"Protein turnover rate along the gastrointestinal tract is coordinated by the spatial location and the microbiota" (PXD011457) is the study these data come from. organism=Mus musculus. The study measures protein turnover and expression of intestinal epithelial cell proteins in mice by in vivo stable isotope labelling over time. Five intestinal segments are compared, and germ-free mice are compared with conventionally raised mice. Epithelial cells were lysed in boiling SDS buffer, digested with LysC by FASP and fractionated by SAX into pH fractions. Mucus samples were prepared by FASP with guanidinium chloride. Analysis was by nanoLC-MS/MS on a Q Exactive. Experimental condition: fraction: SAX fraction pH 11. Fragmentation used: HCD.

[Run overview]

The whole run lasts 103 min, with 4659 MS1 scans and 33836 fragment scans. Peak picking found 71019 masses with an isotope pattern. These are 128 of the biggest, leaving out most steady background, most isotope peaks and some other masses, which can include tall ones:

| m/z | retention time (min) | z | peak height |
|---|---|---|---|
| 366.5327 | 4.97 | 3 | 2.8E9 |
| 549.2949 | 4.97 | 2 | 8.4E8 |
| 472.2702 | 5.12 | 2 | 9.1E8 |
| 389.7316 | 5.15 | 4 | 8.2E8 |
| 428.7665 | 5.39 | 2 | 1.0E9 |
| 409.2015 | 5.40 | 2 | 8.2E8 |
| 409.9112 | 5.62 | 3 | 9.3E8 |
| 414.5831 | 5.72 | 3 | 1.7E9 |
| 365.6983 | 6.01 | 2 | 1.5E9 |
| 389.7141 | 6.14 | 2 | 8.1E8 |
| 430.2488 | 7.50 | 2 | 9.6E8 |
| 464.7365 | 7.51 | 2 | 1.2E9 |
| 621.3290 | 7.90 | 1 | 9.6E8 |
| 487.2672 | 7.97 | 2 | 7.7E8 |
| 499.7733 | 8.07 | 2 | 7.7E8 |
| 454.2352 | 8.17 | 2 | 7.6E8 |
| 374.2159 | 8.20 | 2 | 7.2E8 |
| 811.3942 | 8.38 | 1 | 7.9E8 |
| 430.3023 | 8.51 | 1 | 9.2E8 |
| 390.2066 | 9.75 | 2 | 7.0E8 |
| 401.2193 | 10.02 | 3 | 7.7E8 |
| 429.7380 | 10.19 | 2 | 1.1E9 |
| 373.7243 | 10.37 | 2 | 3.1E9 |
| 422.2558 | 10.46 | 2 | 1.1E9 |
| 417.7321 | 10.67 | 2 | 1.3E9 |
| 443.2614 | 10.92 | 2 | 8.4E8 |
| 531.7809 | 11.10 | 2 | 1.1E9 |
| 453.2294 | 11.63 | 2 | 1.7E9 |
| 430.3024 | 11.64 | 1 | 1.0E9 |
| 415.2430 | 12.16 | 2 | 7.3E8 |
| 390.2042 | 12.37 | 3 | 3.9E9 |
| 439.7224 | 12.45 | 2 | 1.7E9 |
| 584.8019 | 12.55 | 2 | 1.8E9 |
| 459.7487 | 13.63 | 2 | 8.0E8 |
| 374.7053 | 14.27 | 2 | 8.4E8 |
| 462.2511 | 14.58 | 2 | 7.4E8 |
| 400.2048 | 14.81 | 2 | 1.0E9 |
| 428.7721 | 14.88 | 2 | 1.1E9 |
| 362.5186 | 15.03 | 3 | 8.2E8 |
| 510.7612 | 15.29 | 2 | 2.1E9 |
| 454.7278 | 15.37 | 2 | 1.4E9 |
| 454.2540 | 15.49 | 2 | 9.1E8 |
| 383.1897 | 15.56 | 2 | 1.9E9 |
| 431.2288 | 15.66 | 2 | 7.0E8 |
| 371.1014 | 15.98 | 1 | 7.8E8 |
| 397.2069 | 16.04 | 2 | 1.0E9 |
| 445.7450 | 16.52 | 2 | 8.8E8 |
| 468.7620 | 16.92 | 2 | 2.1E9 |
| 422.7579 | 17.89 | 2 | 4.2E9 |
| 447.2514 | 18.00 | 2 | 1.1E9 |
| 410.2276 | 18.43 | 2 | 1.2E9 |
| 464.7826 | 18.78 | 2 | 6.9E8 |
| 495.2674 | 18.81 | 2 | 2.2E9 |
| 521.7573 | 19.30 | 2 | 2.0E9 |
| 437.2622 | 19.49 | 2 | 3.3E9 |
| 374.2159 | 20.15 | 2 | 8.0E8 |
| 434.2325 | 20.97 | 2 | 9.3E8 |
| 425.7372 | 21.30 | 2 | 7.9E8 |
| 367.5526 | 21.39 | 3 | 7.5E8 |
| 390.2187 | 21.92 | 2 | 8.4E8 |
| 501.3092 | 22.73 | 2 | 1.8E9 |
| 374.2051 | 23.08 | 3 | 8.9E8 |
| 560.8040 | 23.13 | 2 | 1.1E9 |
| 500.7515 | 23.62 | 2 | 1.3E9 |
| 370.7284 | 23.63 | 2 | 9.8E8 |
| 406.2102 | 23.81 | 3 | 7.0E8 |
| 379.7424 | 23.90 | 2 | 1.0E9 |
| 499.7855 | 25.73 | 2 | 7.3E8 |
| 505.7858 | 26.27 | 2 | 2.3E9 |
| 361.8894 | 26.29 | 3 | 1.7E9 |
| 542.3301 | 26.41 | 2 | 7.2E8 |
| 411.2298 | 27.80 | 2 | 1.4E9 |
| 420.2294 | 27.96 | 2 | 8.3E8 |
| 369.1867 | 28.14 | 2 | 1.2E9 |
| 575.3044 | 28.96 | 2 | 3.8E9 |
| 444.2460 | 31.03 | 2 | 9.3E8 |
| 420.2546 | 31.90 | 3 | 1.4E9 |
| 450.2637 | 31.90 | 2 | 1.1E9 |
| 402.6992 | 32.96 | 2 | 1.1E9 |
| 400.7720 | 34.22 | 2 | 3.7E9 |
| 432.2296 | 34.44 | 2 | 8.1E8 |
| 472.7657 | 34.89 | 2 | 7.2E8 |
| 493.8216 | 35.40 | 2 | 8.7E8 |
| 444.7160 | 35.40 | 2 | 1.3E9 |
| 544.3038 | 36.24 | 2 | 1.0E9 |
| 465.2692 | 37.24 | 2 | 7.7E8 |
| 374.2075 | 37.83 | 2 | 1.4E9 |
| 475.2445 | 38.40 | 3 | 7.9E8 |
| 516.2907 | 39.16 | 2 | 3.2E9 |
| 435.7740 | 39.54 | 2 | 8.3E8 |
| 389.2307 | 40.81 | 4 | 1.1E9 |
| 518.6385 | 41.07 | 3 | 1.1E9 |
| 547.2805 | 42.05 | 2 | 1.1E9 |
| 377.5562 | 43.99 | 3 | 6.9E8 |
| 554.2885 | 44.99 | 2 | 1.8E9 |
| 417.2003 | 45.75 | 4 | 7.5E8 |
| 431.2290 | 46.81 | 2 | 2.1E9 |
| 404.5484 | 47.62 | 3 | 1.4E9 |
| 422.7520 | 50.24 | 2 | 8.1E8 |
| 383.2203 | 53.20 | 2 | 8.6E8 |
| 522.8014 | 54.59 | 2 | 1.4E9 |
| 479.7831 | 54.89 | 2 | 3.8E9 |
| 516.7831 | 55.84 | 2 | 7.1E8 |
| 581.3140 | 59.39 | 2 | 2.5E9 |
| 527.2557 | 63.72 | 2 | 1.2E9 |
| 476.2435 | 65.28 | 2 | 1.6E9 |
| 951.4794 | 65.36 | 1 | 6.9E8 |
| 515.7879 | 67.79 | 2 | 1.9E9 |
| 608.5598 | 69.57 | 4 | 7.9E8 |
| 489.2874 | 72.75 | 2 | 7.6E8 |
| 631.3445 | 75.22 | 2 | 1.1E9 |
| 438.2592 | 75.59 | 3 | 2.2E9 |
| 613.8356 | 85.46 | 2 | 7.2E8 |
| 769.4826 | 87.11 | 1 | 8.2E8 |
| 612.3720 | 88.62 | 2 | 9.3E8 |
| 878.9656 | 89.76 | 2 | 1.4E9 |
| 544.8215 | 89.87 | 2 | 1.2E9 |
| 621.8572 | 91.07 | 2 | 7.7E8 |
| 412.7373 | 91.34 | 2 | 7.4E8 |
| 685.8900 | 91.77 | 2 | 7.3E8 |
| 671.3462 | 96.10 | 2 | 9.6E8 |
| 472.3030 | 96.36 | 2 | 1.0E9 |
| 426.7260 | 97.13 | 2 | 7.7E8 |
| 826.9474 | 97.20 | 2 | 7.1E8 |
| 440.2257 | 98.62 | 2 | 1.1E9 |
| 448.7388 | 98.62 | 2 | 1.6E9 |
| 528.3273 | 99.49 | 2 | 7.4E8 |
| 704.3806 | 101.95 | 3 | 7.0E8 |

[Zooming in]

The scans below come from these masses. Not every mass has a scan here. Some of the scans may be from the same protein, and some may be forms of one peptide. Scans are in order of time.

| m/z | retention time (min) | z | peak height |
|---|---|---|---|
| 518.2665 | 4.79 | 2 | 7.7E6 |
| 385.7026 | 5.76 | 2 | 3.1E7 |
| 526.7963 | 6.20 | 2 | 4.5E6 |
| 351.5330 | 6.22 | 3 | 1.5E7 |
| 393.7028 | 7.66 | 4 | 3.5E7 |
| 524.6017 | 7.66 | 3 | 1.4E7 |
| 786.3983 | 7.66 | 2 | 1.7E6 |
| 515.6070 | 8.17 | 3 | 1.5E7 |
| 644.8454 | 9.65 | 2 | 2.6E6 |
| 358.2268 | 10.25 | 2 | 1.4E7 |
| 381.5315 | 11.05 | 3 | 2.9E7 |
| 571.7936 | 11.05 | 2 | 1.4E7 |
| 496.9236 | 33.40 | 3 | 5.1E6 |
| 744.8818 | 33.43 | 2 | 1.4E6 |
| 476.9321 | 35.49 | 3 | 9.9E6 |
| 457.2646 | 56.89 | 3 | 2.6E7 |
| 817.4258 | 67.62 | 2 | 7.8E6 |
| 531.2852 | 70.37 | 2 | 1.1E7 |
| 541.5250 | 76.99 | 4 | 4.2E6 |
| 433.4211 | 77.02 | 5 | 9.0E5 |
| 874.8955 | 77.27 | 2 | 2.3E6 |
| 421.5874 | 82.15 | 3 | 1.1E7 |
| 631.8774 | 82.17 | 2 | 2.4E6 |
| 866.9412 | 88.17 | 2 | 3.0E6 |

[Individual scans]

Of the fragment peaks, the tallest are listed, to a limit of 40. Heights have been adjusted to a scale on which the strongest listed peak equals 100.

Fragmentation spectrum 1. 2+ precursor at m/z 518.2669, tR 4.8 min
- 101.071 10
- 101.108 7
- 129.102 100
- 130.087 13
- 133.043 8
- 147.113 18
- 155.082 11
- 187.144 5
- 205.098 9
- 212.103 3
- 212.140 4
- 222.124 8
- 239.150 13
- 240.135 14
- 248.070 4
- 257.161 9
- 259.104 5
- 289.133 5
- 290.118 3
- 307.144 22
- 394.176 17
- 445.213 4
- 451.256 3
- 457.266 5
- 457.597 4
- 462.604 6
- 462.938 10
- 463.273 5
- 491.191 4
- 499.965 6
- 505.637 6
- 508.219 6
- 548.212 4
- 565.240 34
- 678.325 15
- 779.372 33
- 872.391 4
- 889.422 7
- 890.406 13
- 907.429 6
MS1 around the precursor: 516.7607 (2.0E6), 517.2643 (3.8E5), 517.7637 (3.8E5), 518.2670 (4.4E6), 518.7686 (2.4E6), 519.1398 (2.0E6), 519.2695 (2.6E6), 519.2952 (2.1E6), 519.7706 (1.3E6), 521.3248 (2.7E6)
Putative IDs:
1. KQTIGNSC(+57.02)K | high
Source protein: Eukaryotic translation initiation factor 5 (Eif5, P59325)
Ion assignments:
147.11	y1 +K
307.14	y2 +C(+57.02)
394.18	y3 +S
508.22	y4 +N
565.24	y5 +G
678.33	y6 +I
779.37	y7 +T
907.43	y8 +Q
257.16	b2 +KQ
889.42	b8
445.21	b8^2+
129.10	y1-H2O
130.09	y1-NH3
289.13	y2-H2O
290.12	y2-NH3
491.19	y4-NH3
548.21	y5-NH3
890.41	y8-NH3
239.15	b2-H2O
240.14	b2-NH3
872.39	b8-NH3
101.11	a1
248.07	internal SC(+57.02)
259.10	internal GNS
101.07	immonium Q
133.04	immonium C(cam)

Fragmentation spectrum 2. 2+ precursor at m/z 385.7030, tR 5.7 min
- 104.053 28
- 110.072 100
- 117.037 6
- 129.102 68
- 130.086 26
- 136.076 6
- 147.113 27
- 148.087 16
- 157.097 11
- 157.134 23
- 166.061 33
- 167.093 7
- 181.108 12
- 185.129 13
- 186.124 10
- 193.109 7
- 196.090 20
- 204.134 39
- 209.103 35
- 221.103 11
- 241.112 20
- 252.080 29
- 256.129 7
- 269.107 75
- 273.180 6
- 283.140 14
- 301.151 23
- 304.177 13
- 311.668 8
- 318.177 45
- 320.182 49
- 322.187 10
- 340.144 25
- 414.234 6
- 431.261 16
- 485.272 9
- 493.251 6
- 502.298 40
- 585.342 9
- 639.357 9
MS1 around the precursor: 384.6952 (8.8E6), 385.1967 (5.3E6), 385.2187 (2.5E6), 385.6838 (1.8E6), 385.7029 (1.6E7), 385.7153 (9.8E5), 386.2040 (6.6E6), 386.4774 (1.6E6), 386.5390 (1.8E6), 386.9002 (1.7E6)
Putative IDs:
1. MHAINGK | high
Source protein: Hephaestin (Heph, Q9Z0Z4) (or a close relative)
Ion assignments:
147.11	y1 +K
204.13	y2 +G
318.18	y3 +N
431.26	y4 +I
502.30	y5 +A
639.36	y6 +H
320.18	y6^2+
269.11	b2 +MH
340.14	b3 +A
129.10	y1-H2O
130.09	y1-NH3
186.12	y2-H2O
301.15	y3-NH3
414.23	y4-NH3
485.27	y5-NH3
311.67	y6-NH3^2+
241.11	a2
157.13	internal AI-CO
181.11	internal HA-CO
185.13	internal AI
209.10	internal HA
322.19	internal HAI
104.05	immonium M
110.07	immonium H

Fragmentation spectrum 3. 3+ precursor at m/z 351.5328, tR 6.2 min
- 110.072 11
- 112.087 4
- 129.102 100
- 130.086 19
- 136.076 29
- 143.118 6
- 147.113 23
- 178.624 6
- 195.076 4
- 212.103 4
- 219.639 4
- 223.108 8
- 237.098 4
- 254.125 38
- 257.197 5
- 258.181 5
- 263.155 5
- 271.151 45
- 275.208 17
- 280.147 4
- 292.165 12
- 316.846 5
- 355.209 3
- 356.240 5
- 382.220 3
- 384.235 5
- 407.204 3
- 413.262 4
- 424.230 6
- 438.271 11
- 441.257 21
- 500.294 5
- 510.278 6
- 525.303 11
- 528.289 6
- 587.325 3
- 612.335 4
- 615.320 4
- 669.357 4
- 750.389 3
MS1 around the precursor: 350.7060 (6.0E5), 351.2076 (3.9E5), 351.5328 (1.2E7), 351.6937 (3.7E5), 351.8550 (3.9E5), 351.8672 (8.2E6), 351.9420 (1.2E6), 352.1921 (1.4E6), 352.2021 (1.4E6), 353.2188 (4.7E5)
Putative IDs:
1. NRIGSSYKK | high
Source protein: Hephaestin (Heph, Q9Z0Z4)
Ion assignments:
147.11	y1 +K
275.21	y2 +K
438.27	y3 +Y
219.64	y3^2+
525.30	y4 +S
263.16	y4^2+
612.34	y5 +S
669.36	y6 +G
271.15	b2 +NR
384.24	b3 +I
441.26	b4 +G
528.29	b5 +S
615.32	b6 +S
129.10	y1-H2O
130.09	y1-NH3
257.20	y2-H2O
258.18	y2-NH3
254.13	b2-NH3
424.23	b4-NH3
510.28	b5-H2O
356.24	a3
413.26	a4
500.29	a5
587.33	a6
292.17	internal YK
112.09	immonium R-NH3
136.08	immonium Y

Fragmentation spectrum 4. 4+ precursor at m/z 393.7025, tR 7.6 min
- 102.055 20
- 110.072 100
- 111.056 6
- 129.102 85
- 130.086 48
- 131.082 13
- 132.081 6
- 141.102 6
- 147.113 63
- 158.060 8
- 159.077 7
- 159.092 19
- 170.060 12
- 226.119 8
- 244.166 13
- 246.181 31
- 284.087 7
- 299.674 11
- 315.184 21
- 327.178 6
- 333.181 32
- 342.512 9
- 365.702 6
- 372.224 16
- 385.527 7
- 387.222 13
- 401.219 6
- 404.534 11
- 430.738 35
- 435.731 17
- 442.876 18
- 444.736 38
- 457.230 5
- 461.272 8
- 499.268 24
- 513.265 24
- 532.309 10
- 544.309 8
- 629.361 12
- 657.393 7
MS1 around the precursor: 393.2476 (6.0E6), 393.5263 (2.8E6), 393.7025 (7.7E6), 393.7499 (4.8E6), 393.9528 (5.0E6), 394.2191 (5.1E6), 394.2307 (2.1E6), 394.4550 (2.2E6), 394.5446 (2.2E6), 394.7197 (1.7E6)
Putative IDs:
1. GSRRSVSASHEGDVK | high
Source protein: Delta(14)-sterol reductase LBR (Lbr, Q3U9G9)
Ion assignments:
147.11	y1 +K
246.18	y2 +V
365.70	b7^2+
401.22	b8^2+ +A
444.74	b9^2+ +S
513.27	b10^2+ +H
342.51	b10^3+
385.53	b11^3+ +E
404.53	b12^3+ +G
442.88	b13^3+ +D
129.10	y1-H2O
130.09	y1-NH3
435.73	b9-H2O^2+
131.08	internal SA-CO
159.08	internal SA
102.06	immonium E
110.07	immonium H

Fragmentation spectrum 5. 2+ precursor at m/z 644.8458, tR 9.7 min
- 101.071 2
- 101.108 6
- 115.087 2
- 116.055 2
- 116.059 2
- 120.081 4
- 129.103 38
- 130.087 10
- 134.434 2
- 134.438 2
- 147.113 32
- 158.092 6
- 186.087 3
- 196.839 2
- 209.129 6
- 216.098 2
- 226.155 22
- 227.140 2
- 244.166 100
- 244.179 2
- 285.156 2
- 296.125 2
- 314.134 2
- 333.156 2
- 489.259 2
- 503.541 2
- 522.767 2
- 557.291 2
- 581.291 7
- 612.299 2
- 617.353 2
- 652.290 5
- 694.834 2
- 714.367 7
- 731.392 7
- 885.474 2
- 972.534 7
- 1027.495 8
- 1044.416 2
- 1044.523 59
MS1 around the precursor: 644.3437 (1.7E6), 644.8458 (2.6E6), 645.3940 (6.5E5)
Putative IDs:
1. NAFRKNPTDPK via the M+1 peak | high
Source protein: Delta(14)-sterol reductase LBR (Lbr, Q3U9G9)
Ion assignments:
147.11	y1 +K
244.17	y2 +P
557.29	y5 +PTD
186.09	b2 +NA
333.16	b3 +F
489.26	b4 +R
617.35	b5 +K
731.39	b6 +N
1044.52	b9 +PTD
522.77	b9^2+
129.10	y1-H2O
130.09	y1-NH3
226.16	y2-H2O
227.14	y2-NH3
714.37	b6-NH3
1027.50	b9-NH3
158.09	a2
296.13	internal PTD-H2O
314.13	internal PTD
101.11	immonium K
120.08	immonium F

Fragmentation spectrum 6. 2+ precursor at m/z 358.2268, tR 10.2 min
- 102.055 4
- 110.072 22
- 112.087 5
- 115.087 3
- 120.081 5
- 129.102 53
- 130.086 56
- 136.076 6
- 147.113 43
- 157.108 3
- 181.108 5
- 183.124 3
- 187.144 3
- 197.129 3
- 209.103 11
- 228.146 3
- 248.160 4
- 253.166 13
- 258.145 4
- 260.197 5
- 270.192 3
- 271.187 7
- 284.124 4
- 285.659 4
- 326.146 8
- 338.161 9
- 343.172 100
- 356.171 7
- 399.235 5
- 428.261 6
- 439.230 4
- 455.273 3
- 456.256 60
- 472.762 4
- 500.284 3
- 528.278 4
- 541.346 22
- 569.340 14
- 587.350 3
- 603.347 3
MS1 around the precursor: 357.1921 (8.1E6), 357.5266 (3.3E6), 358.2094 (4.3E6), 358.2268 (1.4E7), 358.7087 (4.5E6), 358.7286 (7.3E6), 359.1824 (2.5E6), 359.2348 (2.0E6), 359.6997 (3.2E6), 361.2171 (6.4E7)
Putative IDs:
1. KGAAAGLK | medium
2. KGAAALGK | very low
Ion assignments (first sequence):
147.11	y1 +K
260.20	y2 +L
587.35	y7
399.24	b5
456.26	b6 +G
569.34	b7 +L
129.10	y1-H2O
130.09	y1-NH3
439.23	b6-NH3
428.26	a6
541.35	a7

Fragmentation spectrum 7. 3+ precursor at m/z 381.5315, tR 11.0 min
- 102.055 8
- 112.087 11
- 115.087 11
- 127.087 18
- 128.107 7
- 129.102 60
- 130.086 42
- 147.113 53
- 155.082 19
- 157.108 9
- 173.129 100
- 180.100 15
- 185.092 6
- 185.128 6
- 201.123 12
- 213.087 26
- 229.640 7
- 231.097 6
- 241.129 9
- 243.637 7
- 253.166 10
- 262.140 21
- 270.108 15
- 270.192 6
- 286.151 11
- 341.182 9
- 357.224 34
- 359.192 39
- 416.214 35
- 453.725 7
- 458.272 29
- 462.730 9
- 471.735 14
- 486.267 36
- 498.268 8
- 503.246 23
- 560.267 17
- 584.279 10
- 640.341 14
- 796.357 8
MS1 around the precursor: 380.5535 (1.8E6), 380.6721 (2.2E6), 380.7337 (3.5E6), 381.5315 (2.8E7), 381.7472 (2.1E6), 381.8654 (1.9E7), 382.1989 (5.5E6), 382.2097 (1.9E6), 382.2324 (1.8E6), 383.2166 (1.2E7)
Putative IDs:
1. SLREPGSGPDK | high
Source protein: Hephaestin (Heph, Q9Z0Z4)
Ion assignments:
147.11	y1 +K
262.14	y2 +D
359.19	y3 +P
180.10	y3^2+
416.21	y4 +G
503.25	y5 +S
560.27	y6 +G
471.74	y9^2+ +REP
201.12	b2 +SL
357.22	b3 +R
486.27	b4 +E
243.64	b4^2+
640.34	b6 +PG
129.10	y1-H2O
130.09	y1-NH3
341.18	y3-H2O
462.73	y9-H2O^2+
173.13	a2
458.27	a4
127.09	internal PG-CO
155.08	internal PG
185.09	internal PD-CO
213.09	internal PD
270.11	internal GPD
270.19	internal LR
286.15	internal RE
102.06	immonium E
112.09	immonium R-NH3

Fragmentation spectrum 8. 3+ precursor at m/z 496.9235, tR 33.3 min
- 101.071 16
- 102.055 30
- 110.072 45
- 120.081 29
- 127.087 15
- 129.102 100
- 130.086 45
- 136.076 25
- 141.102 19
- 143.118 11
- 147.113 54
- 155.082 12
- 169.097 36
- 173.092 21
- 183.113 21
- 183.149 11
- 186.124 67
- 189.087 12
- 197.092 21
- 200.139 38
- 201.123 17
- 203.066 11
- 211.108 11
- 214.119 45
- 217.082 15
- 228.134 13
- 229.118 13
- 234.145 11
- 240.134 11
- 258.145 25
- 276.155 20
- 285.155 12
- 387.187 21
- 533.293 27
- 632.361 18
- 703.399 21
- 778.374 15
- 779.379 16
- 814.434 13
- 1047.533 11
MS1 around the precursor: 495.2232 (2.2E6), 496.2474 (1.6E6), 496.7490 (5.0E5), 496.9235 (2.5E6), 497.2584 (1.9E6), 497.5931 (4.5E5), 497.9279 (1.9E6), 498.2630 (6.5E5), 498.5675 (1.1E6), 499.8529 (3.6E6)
Putative IDs:
1. VNLDSEQAVKEEK | high
Source protein: DNA polymerase delta subunit 3 (Pold3, Q9EQ28)
Ion assignments:
147.11	y1 +K
276.16	y2 +E
533.29	y4 +KE
632.36	y5 +V
703.40	y6 +A
1047.53	y9 +SEQ
214.12	b2 +VN
129.10	y1-H2O
130.09	y1-NH3
258.15	y2-H2O
387.19	y3-H2O
814.43	y7-NH3
197.09	b2-NH3
186.12	a2
101.07	immonium Q
102.06	immonium E

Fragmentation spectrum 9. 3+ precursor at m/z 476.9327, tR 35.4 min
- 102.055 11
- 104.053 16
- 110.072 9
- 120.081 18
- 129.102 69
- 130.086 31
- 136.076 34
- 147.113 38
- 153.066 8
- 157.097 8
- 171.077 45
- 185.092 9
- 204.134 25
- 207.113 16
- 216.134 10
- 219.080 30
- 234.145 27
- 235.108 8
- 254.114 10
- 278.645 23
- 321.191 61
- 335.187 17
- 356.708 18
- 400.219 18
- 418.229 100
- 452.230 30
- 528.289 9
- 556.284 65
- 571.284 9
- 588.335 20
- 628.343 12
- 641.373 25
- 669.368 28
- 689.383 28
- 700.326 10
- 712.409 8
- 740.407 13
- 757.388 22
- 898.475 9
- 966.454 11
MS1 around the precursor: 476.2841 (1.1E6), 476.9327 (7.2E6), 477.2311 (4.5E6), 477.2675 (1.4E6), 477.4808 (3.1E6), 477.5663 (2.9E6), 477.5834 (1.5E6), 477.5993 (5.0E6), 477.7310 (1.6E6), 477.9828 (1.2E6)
Putative IDs:
1. PSRTNLATGLPSSK | high
Source protein: Transmembrane protein 230 (Tmem230, Q8CIB6)
Ion assignments:
147.11	y1 +K
234.15	y2 +S
418.23	y4 +PS
588.34	y6 +GL
689.38	y7 +T
185.09	b2 +PS
556.28	b5 +RTN
278.65	b5^2+
669.37	b6 +L
335.19	b6^2+
740.41	b7 +A
898.48	b9 +TG
129.10	y1-H2O
130.09	y1-NH3
216.13	y2-H2O
400.22	y4-H2O
157.10	a2
528.29	a5
641.37	a6
712.41	a7

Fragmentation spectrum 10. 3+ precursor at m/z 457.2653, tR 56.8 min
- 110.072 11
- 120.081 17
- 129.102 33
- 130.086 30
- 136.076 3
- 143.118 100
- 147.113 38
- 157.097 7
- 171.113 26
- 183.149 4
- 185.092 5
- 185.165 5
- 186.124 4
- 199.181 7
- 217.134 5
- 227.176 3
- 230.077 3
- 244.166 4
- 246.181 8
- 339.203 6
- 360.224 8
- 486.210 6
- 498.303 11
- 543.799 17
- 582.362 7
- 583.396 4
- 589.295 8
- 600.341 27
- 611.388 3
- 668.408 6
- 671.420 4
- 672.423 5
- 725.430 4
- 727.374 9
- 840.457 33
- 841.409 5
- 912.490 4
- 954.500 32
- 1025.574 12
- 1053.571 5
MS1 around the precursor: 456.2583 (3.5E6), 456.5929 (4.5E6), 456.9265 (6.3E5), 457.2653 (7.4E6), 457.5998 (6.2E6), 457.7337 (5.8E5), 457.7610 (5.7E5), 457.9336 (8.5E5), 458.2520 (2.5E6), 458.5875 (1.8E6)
Putative IDs:
1. AVILRDIGGDNVK | high
Source protein: Hephaestin (Heph, Q9Z0Z4)
Ion assignments:
147.11	y1 +K
246.18	y2 +V
360.22	y3 +N
589.30	y6 +GGD
543.80	y10^2+
600.34	y11^2+ +I
171.11	b2 +AV
668.41	b6
129.10	y1-H2O
130.09	y1-NH3
143.12	a2
199.18	internal IL-CO
227.18	internal IL
230.08	internal DN
498.30	internal ILRD

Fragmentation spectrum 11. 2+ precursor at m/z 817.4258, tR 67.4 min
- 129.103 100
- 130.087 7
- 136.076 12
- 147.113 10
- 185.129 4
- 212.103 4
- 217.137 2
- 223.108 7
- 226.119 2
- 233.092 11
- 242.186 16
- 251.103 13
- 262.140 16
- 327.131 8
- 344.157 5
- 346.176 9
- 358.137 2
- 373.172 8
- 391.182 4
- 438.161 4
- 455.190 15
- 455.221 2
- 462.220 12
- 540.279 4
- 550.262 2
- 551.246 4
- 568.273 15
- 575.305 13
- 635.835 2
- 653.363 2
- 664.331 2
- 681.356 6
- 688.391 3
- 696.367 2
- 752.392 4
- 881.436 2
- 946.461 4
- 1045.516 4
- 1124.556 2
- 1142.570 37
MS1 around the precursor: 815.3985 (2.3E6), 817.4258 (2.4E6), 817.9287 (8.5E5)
Putative IDs:
1. YSLKPNDQILAEDK | high
Source protein: Adenosine kinase (Adk, P55264)
Ion assignments:
147.11	y1 +K
262.14	y2 +D
391.18	y3 +E
462.22	y4 +A
575.31	y5 +L
688.39	y6 +I
1045.52	y9 +NDQ
1142.57	y10 +P
635.84	y11^2+ +K
251.10	b2 +YS
946.46	b8
129.10	y1-H2O
130.09	y1-NH3
373.17	y3-H2O
1124.56	y10-H2O
233.09	b2-H2O
346.18	b3-H2O
223.11	a2
185.13	internal LA
212.10	internal PN
242.19	internal LK
327.13	internal PND
358.14	internal NDQ
455.19	internal PNDQ
568.27	internal PNDQI
681.36	internal PNDQIL
136.08	immonium Y

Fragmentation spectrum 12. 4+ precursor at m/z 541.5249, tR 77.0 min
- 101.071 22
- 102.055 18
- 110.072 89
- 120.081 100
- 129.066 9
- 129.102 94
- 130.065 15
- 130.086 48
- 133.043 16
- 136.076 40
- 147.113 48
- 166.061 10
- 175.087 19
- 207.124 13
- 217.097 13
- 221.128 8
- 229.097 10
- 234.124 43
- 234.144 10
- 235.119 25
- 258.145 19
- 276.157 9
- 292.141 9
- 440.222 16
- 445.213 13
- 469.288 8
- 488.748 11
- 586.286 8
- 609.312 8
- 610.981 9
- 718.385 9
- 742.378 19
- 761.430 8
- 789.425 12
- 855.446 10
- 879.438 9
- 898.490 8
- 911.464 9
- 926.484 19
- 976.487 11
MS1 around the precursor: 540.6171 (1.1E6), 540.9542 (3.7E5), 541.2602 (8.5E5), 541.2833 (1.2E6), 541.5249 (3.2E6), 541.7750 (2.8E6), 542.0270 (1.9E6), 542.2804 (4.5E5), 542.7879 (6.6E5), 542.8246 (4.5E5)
Putative IDs:
1. NFASRPYTIHPHGVFYEK | fairly high
Source protein: Hephaestin (Heph, Q9Z0Z4)
Ion assignments:
147.11	y1 +K
276.16	y2 +E
586.29	y4 +FY
742.38	y6 +GV
879.44	y7 +H
440.22	y7^2+
976.49	y8 +P
488.75	y8^2+
610.98	y15^3+
129.10	y1-H2O
130.09	y1-NH3
258.15	y2-H2O
234.12	a2
207.12	internal HP-CO
235.12	internal HP
292.14	internal PHG
102.06	immonium E
110.07	immonium H
120.08	immonium F
136.08	immonium Y

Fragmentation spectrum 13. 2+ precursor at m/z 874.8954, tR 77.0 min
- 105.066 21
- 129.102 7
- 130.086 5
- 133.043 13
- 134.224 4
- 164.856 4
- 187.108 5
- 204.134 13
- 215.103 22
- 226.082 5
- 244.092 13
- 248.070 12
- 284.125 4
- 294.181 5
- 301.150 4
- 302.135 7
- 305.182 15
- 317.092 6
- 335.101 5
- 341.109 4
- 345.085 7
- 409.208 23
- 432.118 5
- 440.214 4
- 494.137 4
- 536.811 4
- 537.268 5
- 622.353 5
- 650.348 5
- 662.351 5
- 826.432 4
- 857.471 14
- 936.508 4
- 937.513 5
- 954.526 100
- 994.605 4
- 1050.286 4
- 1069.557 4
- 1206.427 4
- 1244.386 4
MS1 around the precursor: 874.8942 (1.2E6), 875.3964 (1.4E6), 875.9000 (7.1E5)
Putative IDs:
1. VDSC(+57.02)SMDPPVDQLTGK | fairly high
Source protein: Hephaestin (Heph, Q9Z0Z4)
Ion assignments:
204.13	y2 +GK
305.18	y3 +T
857.47	y8
954.53	y9 +P
1069.56	y10 +D
215.10	b2 +VD
302.14	b3 +S
129.10	y1-H2O
130.09	y1-NH3
936.51	y9-H2O
284.13	b3-H2O
187.11	a2
244.09	internal DQ
248.07	internal SC(+57.02)
294.18	internal PPV
317.09	internal SC(+57.02)S-H2O
335.10	internal SC(+57.02)S
409.21	internal DPPV
440.21	internal PVDQ
494.14	internal C(+57.02)SMD
537.27	internal PPVDQ
650.35	internal PPVDQL
133.04	immonium C(cam)

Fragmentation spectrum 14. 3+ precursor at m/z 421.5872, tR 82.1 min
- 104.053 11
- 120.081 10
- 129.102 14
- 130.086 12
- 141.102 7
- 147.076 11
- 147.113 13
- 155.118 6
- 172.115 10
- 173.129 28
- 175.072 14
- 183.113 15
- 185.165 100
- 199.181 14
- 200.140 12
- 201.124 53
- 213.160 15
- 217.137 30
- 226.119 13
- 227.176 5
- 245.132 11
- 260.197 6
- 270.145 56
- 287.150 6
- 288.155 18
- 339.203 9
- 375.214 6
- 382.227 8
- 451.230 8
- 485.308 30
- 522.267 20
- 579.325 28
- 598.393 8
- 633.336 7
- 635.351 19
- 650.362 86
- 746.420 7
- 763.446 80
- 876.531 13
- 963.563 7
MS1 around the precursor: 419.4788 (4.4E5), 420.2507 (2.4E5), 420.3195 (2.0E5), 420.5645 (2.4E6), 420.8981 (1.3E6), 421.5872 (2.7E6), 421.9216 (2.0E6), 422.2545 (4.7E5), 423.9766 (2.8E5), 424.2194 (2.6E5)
Putative IDs:
1. VISSILAFREK | high
Source protein: Aminoacylase-1 (Acy1, Q99JW2)
Ion assignments:
147.11	y1 +K
579.33	y4 +FRE
650.36	y5 +A
763.45	y6 +L
382.23	y6^2+
876.53	y7 +I
963.56	y8 +S
213.16	b2 +VI
129.10	y1-H2O
130.09	y1-NH3
633.34	y5-NH3
746.42	y6-NH3
185.17	a2
147.08	internal SS-CO
173.13	internal IS-CO
175.07	internal SS
183.11	internal IS-H2O
199.18	internal IL-CO
201.12	internal IS
227.18	internal IL
270.15	internal ISS-H2O
288.16	internal ISS
375.21	internal AFR
120.08	immonium F

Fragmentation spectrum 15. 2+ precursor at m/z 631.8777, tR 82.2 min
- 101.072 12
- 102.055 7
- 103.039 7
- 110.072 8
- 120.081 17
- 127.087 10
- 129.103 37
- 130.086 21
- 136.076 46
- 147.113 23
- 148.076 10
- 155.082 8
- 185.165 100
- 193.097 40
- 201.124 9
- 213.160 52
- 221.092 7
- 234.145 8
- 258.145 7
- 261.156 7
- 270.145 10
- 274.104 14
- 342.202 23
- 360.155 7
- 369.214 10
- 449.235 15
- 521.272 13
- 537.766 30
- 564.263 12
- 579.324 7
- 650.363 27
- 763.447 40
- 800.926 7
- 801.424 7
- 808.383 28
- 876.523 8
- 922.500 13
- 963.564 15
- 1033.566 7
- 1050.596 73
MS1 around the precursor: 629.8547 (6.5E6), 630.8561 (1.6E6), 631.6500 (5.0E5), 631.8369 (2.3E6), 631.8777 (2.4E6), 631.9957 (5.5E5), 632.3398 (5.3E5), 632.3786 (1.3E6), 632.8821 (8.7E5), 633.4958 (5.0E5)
Same neutral mass as scan 14, in a different charge state and at about the same time. Shared peaks include scan 14's b2, y1, y4, y5, y6, y7 and y8.
Putative IDs:
1. VISSILAFREK | high
Source protein: Aminoacylase-1 (Acy1, Q99JW2)
Ion assignments:
147.11	y1 +K
579.32	y4 +FRE
650.36	y5 +A
763.45	y6 +L
876.52	y7 +I
963.56	y8 +S
1050.60	y9 +S
213.16	b2 +VI
129.10	y1-H2O
130.09	y1-NH3
258.15	y2-H2O
1033.57	y9-NH3
369.21	b4-H2O
185.17	a2
201.12	internal IS
102.06	immonium E
120.08	immonium F

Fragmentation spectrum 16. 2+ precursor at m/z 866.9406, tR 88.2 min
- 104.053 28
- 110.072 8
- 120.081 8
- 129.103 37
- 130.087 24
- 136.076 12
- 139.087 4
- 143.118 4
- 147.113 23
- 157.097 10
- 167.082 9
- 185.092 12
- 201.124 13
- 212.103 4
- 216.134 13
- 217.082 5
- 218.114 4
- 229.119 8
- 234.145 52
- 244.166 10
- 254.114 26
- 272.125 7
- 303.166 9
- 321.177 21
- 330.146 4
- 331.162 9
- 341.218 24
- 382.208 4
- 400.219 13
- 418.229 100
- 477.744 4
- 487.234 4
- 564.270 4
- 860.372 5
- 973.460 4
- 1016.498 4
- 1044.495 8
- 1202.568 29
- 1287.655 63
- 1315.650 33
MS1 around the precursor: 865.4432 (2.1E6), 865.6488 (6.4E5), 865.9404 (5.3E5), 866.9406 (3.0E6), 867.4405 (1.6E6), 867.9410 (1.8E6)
Against scan 9, the neutral mass is about 304.09 Da heavier. Recurring here: that scan's y1, y2 and y4. Shifted by that mass, divided by the ion's charge: that scan's b5 to 860.37 (b7 here), b6 to 973.46 (b8 here), b6^2+ to 487.23 (b8^2+ here), b7 to 1044.50 (b9 here), b9 to 1202.57 (b11 here).
Putative IDs:
1. (+42.01)-MMPSRTNLATGLPSSK | high
Source protein: Transmembrane protein 230 (Tmem230, Q8CIB6)
Ion assignments:
147.11	y1 +K
234.15	y2 +S
321.18	y3 +S
418.23	y4 +P
860.37	b7
973.46	b8 +L
487.23	b8^2+
1044.50	b9 +A
1202.57	b11 +TG
1315.65	b12 +L
129.10	y1-H2O
130.09	y1-NH3
216.13	y2-H2O
303.17	y3-H2O
400.22	y4-H2O
564.27	b10-H2O^2+
1016.50	a9
1287.66	a12
157.10	internal PS-CO
167.08	internal PS-H2O
185.09	internal PS
254.11	internal PSS-H2O
272.13	internal PSS
104.05	immonium M

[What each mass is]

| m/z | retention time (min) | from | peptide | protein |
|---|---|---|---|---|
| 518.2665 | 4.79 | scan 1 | KQTIGNSC(+57.02)K | Eif5 |
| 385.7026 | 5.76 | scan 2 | MHAINGK | Heph (or a close relative) |
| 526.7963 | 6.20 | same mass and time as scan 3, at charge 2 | NRIGSSYKK | Heph |
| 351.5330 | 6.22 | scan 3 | NRIGSSYKK | Heph |
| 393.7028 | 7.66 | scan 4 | GSRRSVSASHEGDVK | Lbr |
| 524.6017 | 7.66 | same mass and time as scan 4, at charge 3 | GSRRSVSASHEGDVK | Lbr |
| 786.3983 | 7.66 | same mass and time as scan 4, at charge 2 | GSRRSVSASHEGDVK | Lbr |
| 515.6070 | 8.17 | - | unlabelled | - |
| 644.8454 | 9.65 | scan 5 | NAFRKNPTDPK via the M+1 peak | Lbr |
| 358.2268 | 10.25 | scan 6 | KGAAAGLK (uncertain) | - |
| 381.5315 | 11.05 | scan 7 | SLREPGSGPDK | Heph |
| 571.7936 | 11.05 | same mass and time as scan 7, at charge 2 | SLREPGSGPDK | Heph |
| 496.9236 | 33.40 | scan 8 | VNLDSEQAVKEEK | Pold3 |
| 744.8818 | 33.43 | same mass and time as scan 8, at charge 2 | VNLDSEQAVKEEK | Pold3 |
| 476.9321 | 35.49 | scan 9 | PSRTNLATGLPSSK | Tmem230 |
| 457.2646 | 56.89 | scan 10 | AVILRDIGGDNVK | Heph |
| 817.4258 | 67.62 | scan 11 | YSLKPNDQILAEDK | Adk |
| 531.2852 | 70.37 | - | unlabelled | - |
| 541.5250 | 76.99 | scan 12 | NFASRPYTIHPHGVFYEK | Heph |
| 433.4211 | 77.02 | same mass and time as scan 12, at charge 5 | NFASRPYTIHPHGVFYEK | Heph |
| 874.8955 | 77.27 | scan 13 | VDSC(+57.02)SMDPPVDQLTGK | Heph |
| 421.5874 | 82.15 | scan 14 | VISSILAFREK | Acy1 |
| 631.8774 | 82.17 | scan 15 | VISSILAFREK | Acy1 |
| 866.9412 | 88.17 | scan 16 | (+42.01)-MMPSRTNLATGLPSSK | Tmem230 |

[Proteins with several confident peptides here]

- Scans 2, 3, 7, 10, 12 and 13: 6 peptides of Hephaestin (Heph, Q9Z0Z4). These scans cover residues 67-75, 117-134, 363-378, 405-415, 963-969 and 1081-1093 of its 1157 residues. 1 of the peptides could also come from a close relative.
- Scans 4 and 5: 2 peptides of Delta(14)-sterol reductase LBR (Lbr, Q3U9G9). These scans cover residues 97-111 and 520-530 of its 626 residues.
- Scans 9 and 16: 2 peptides of Transmembrane protein 230 (Tmem230, Q8CIB6). These scans cover residues 1-16 of its 120 residues.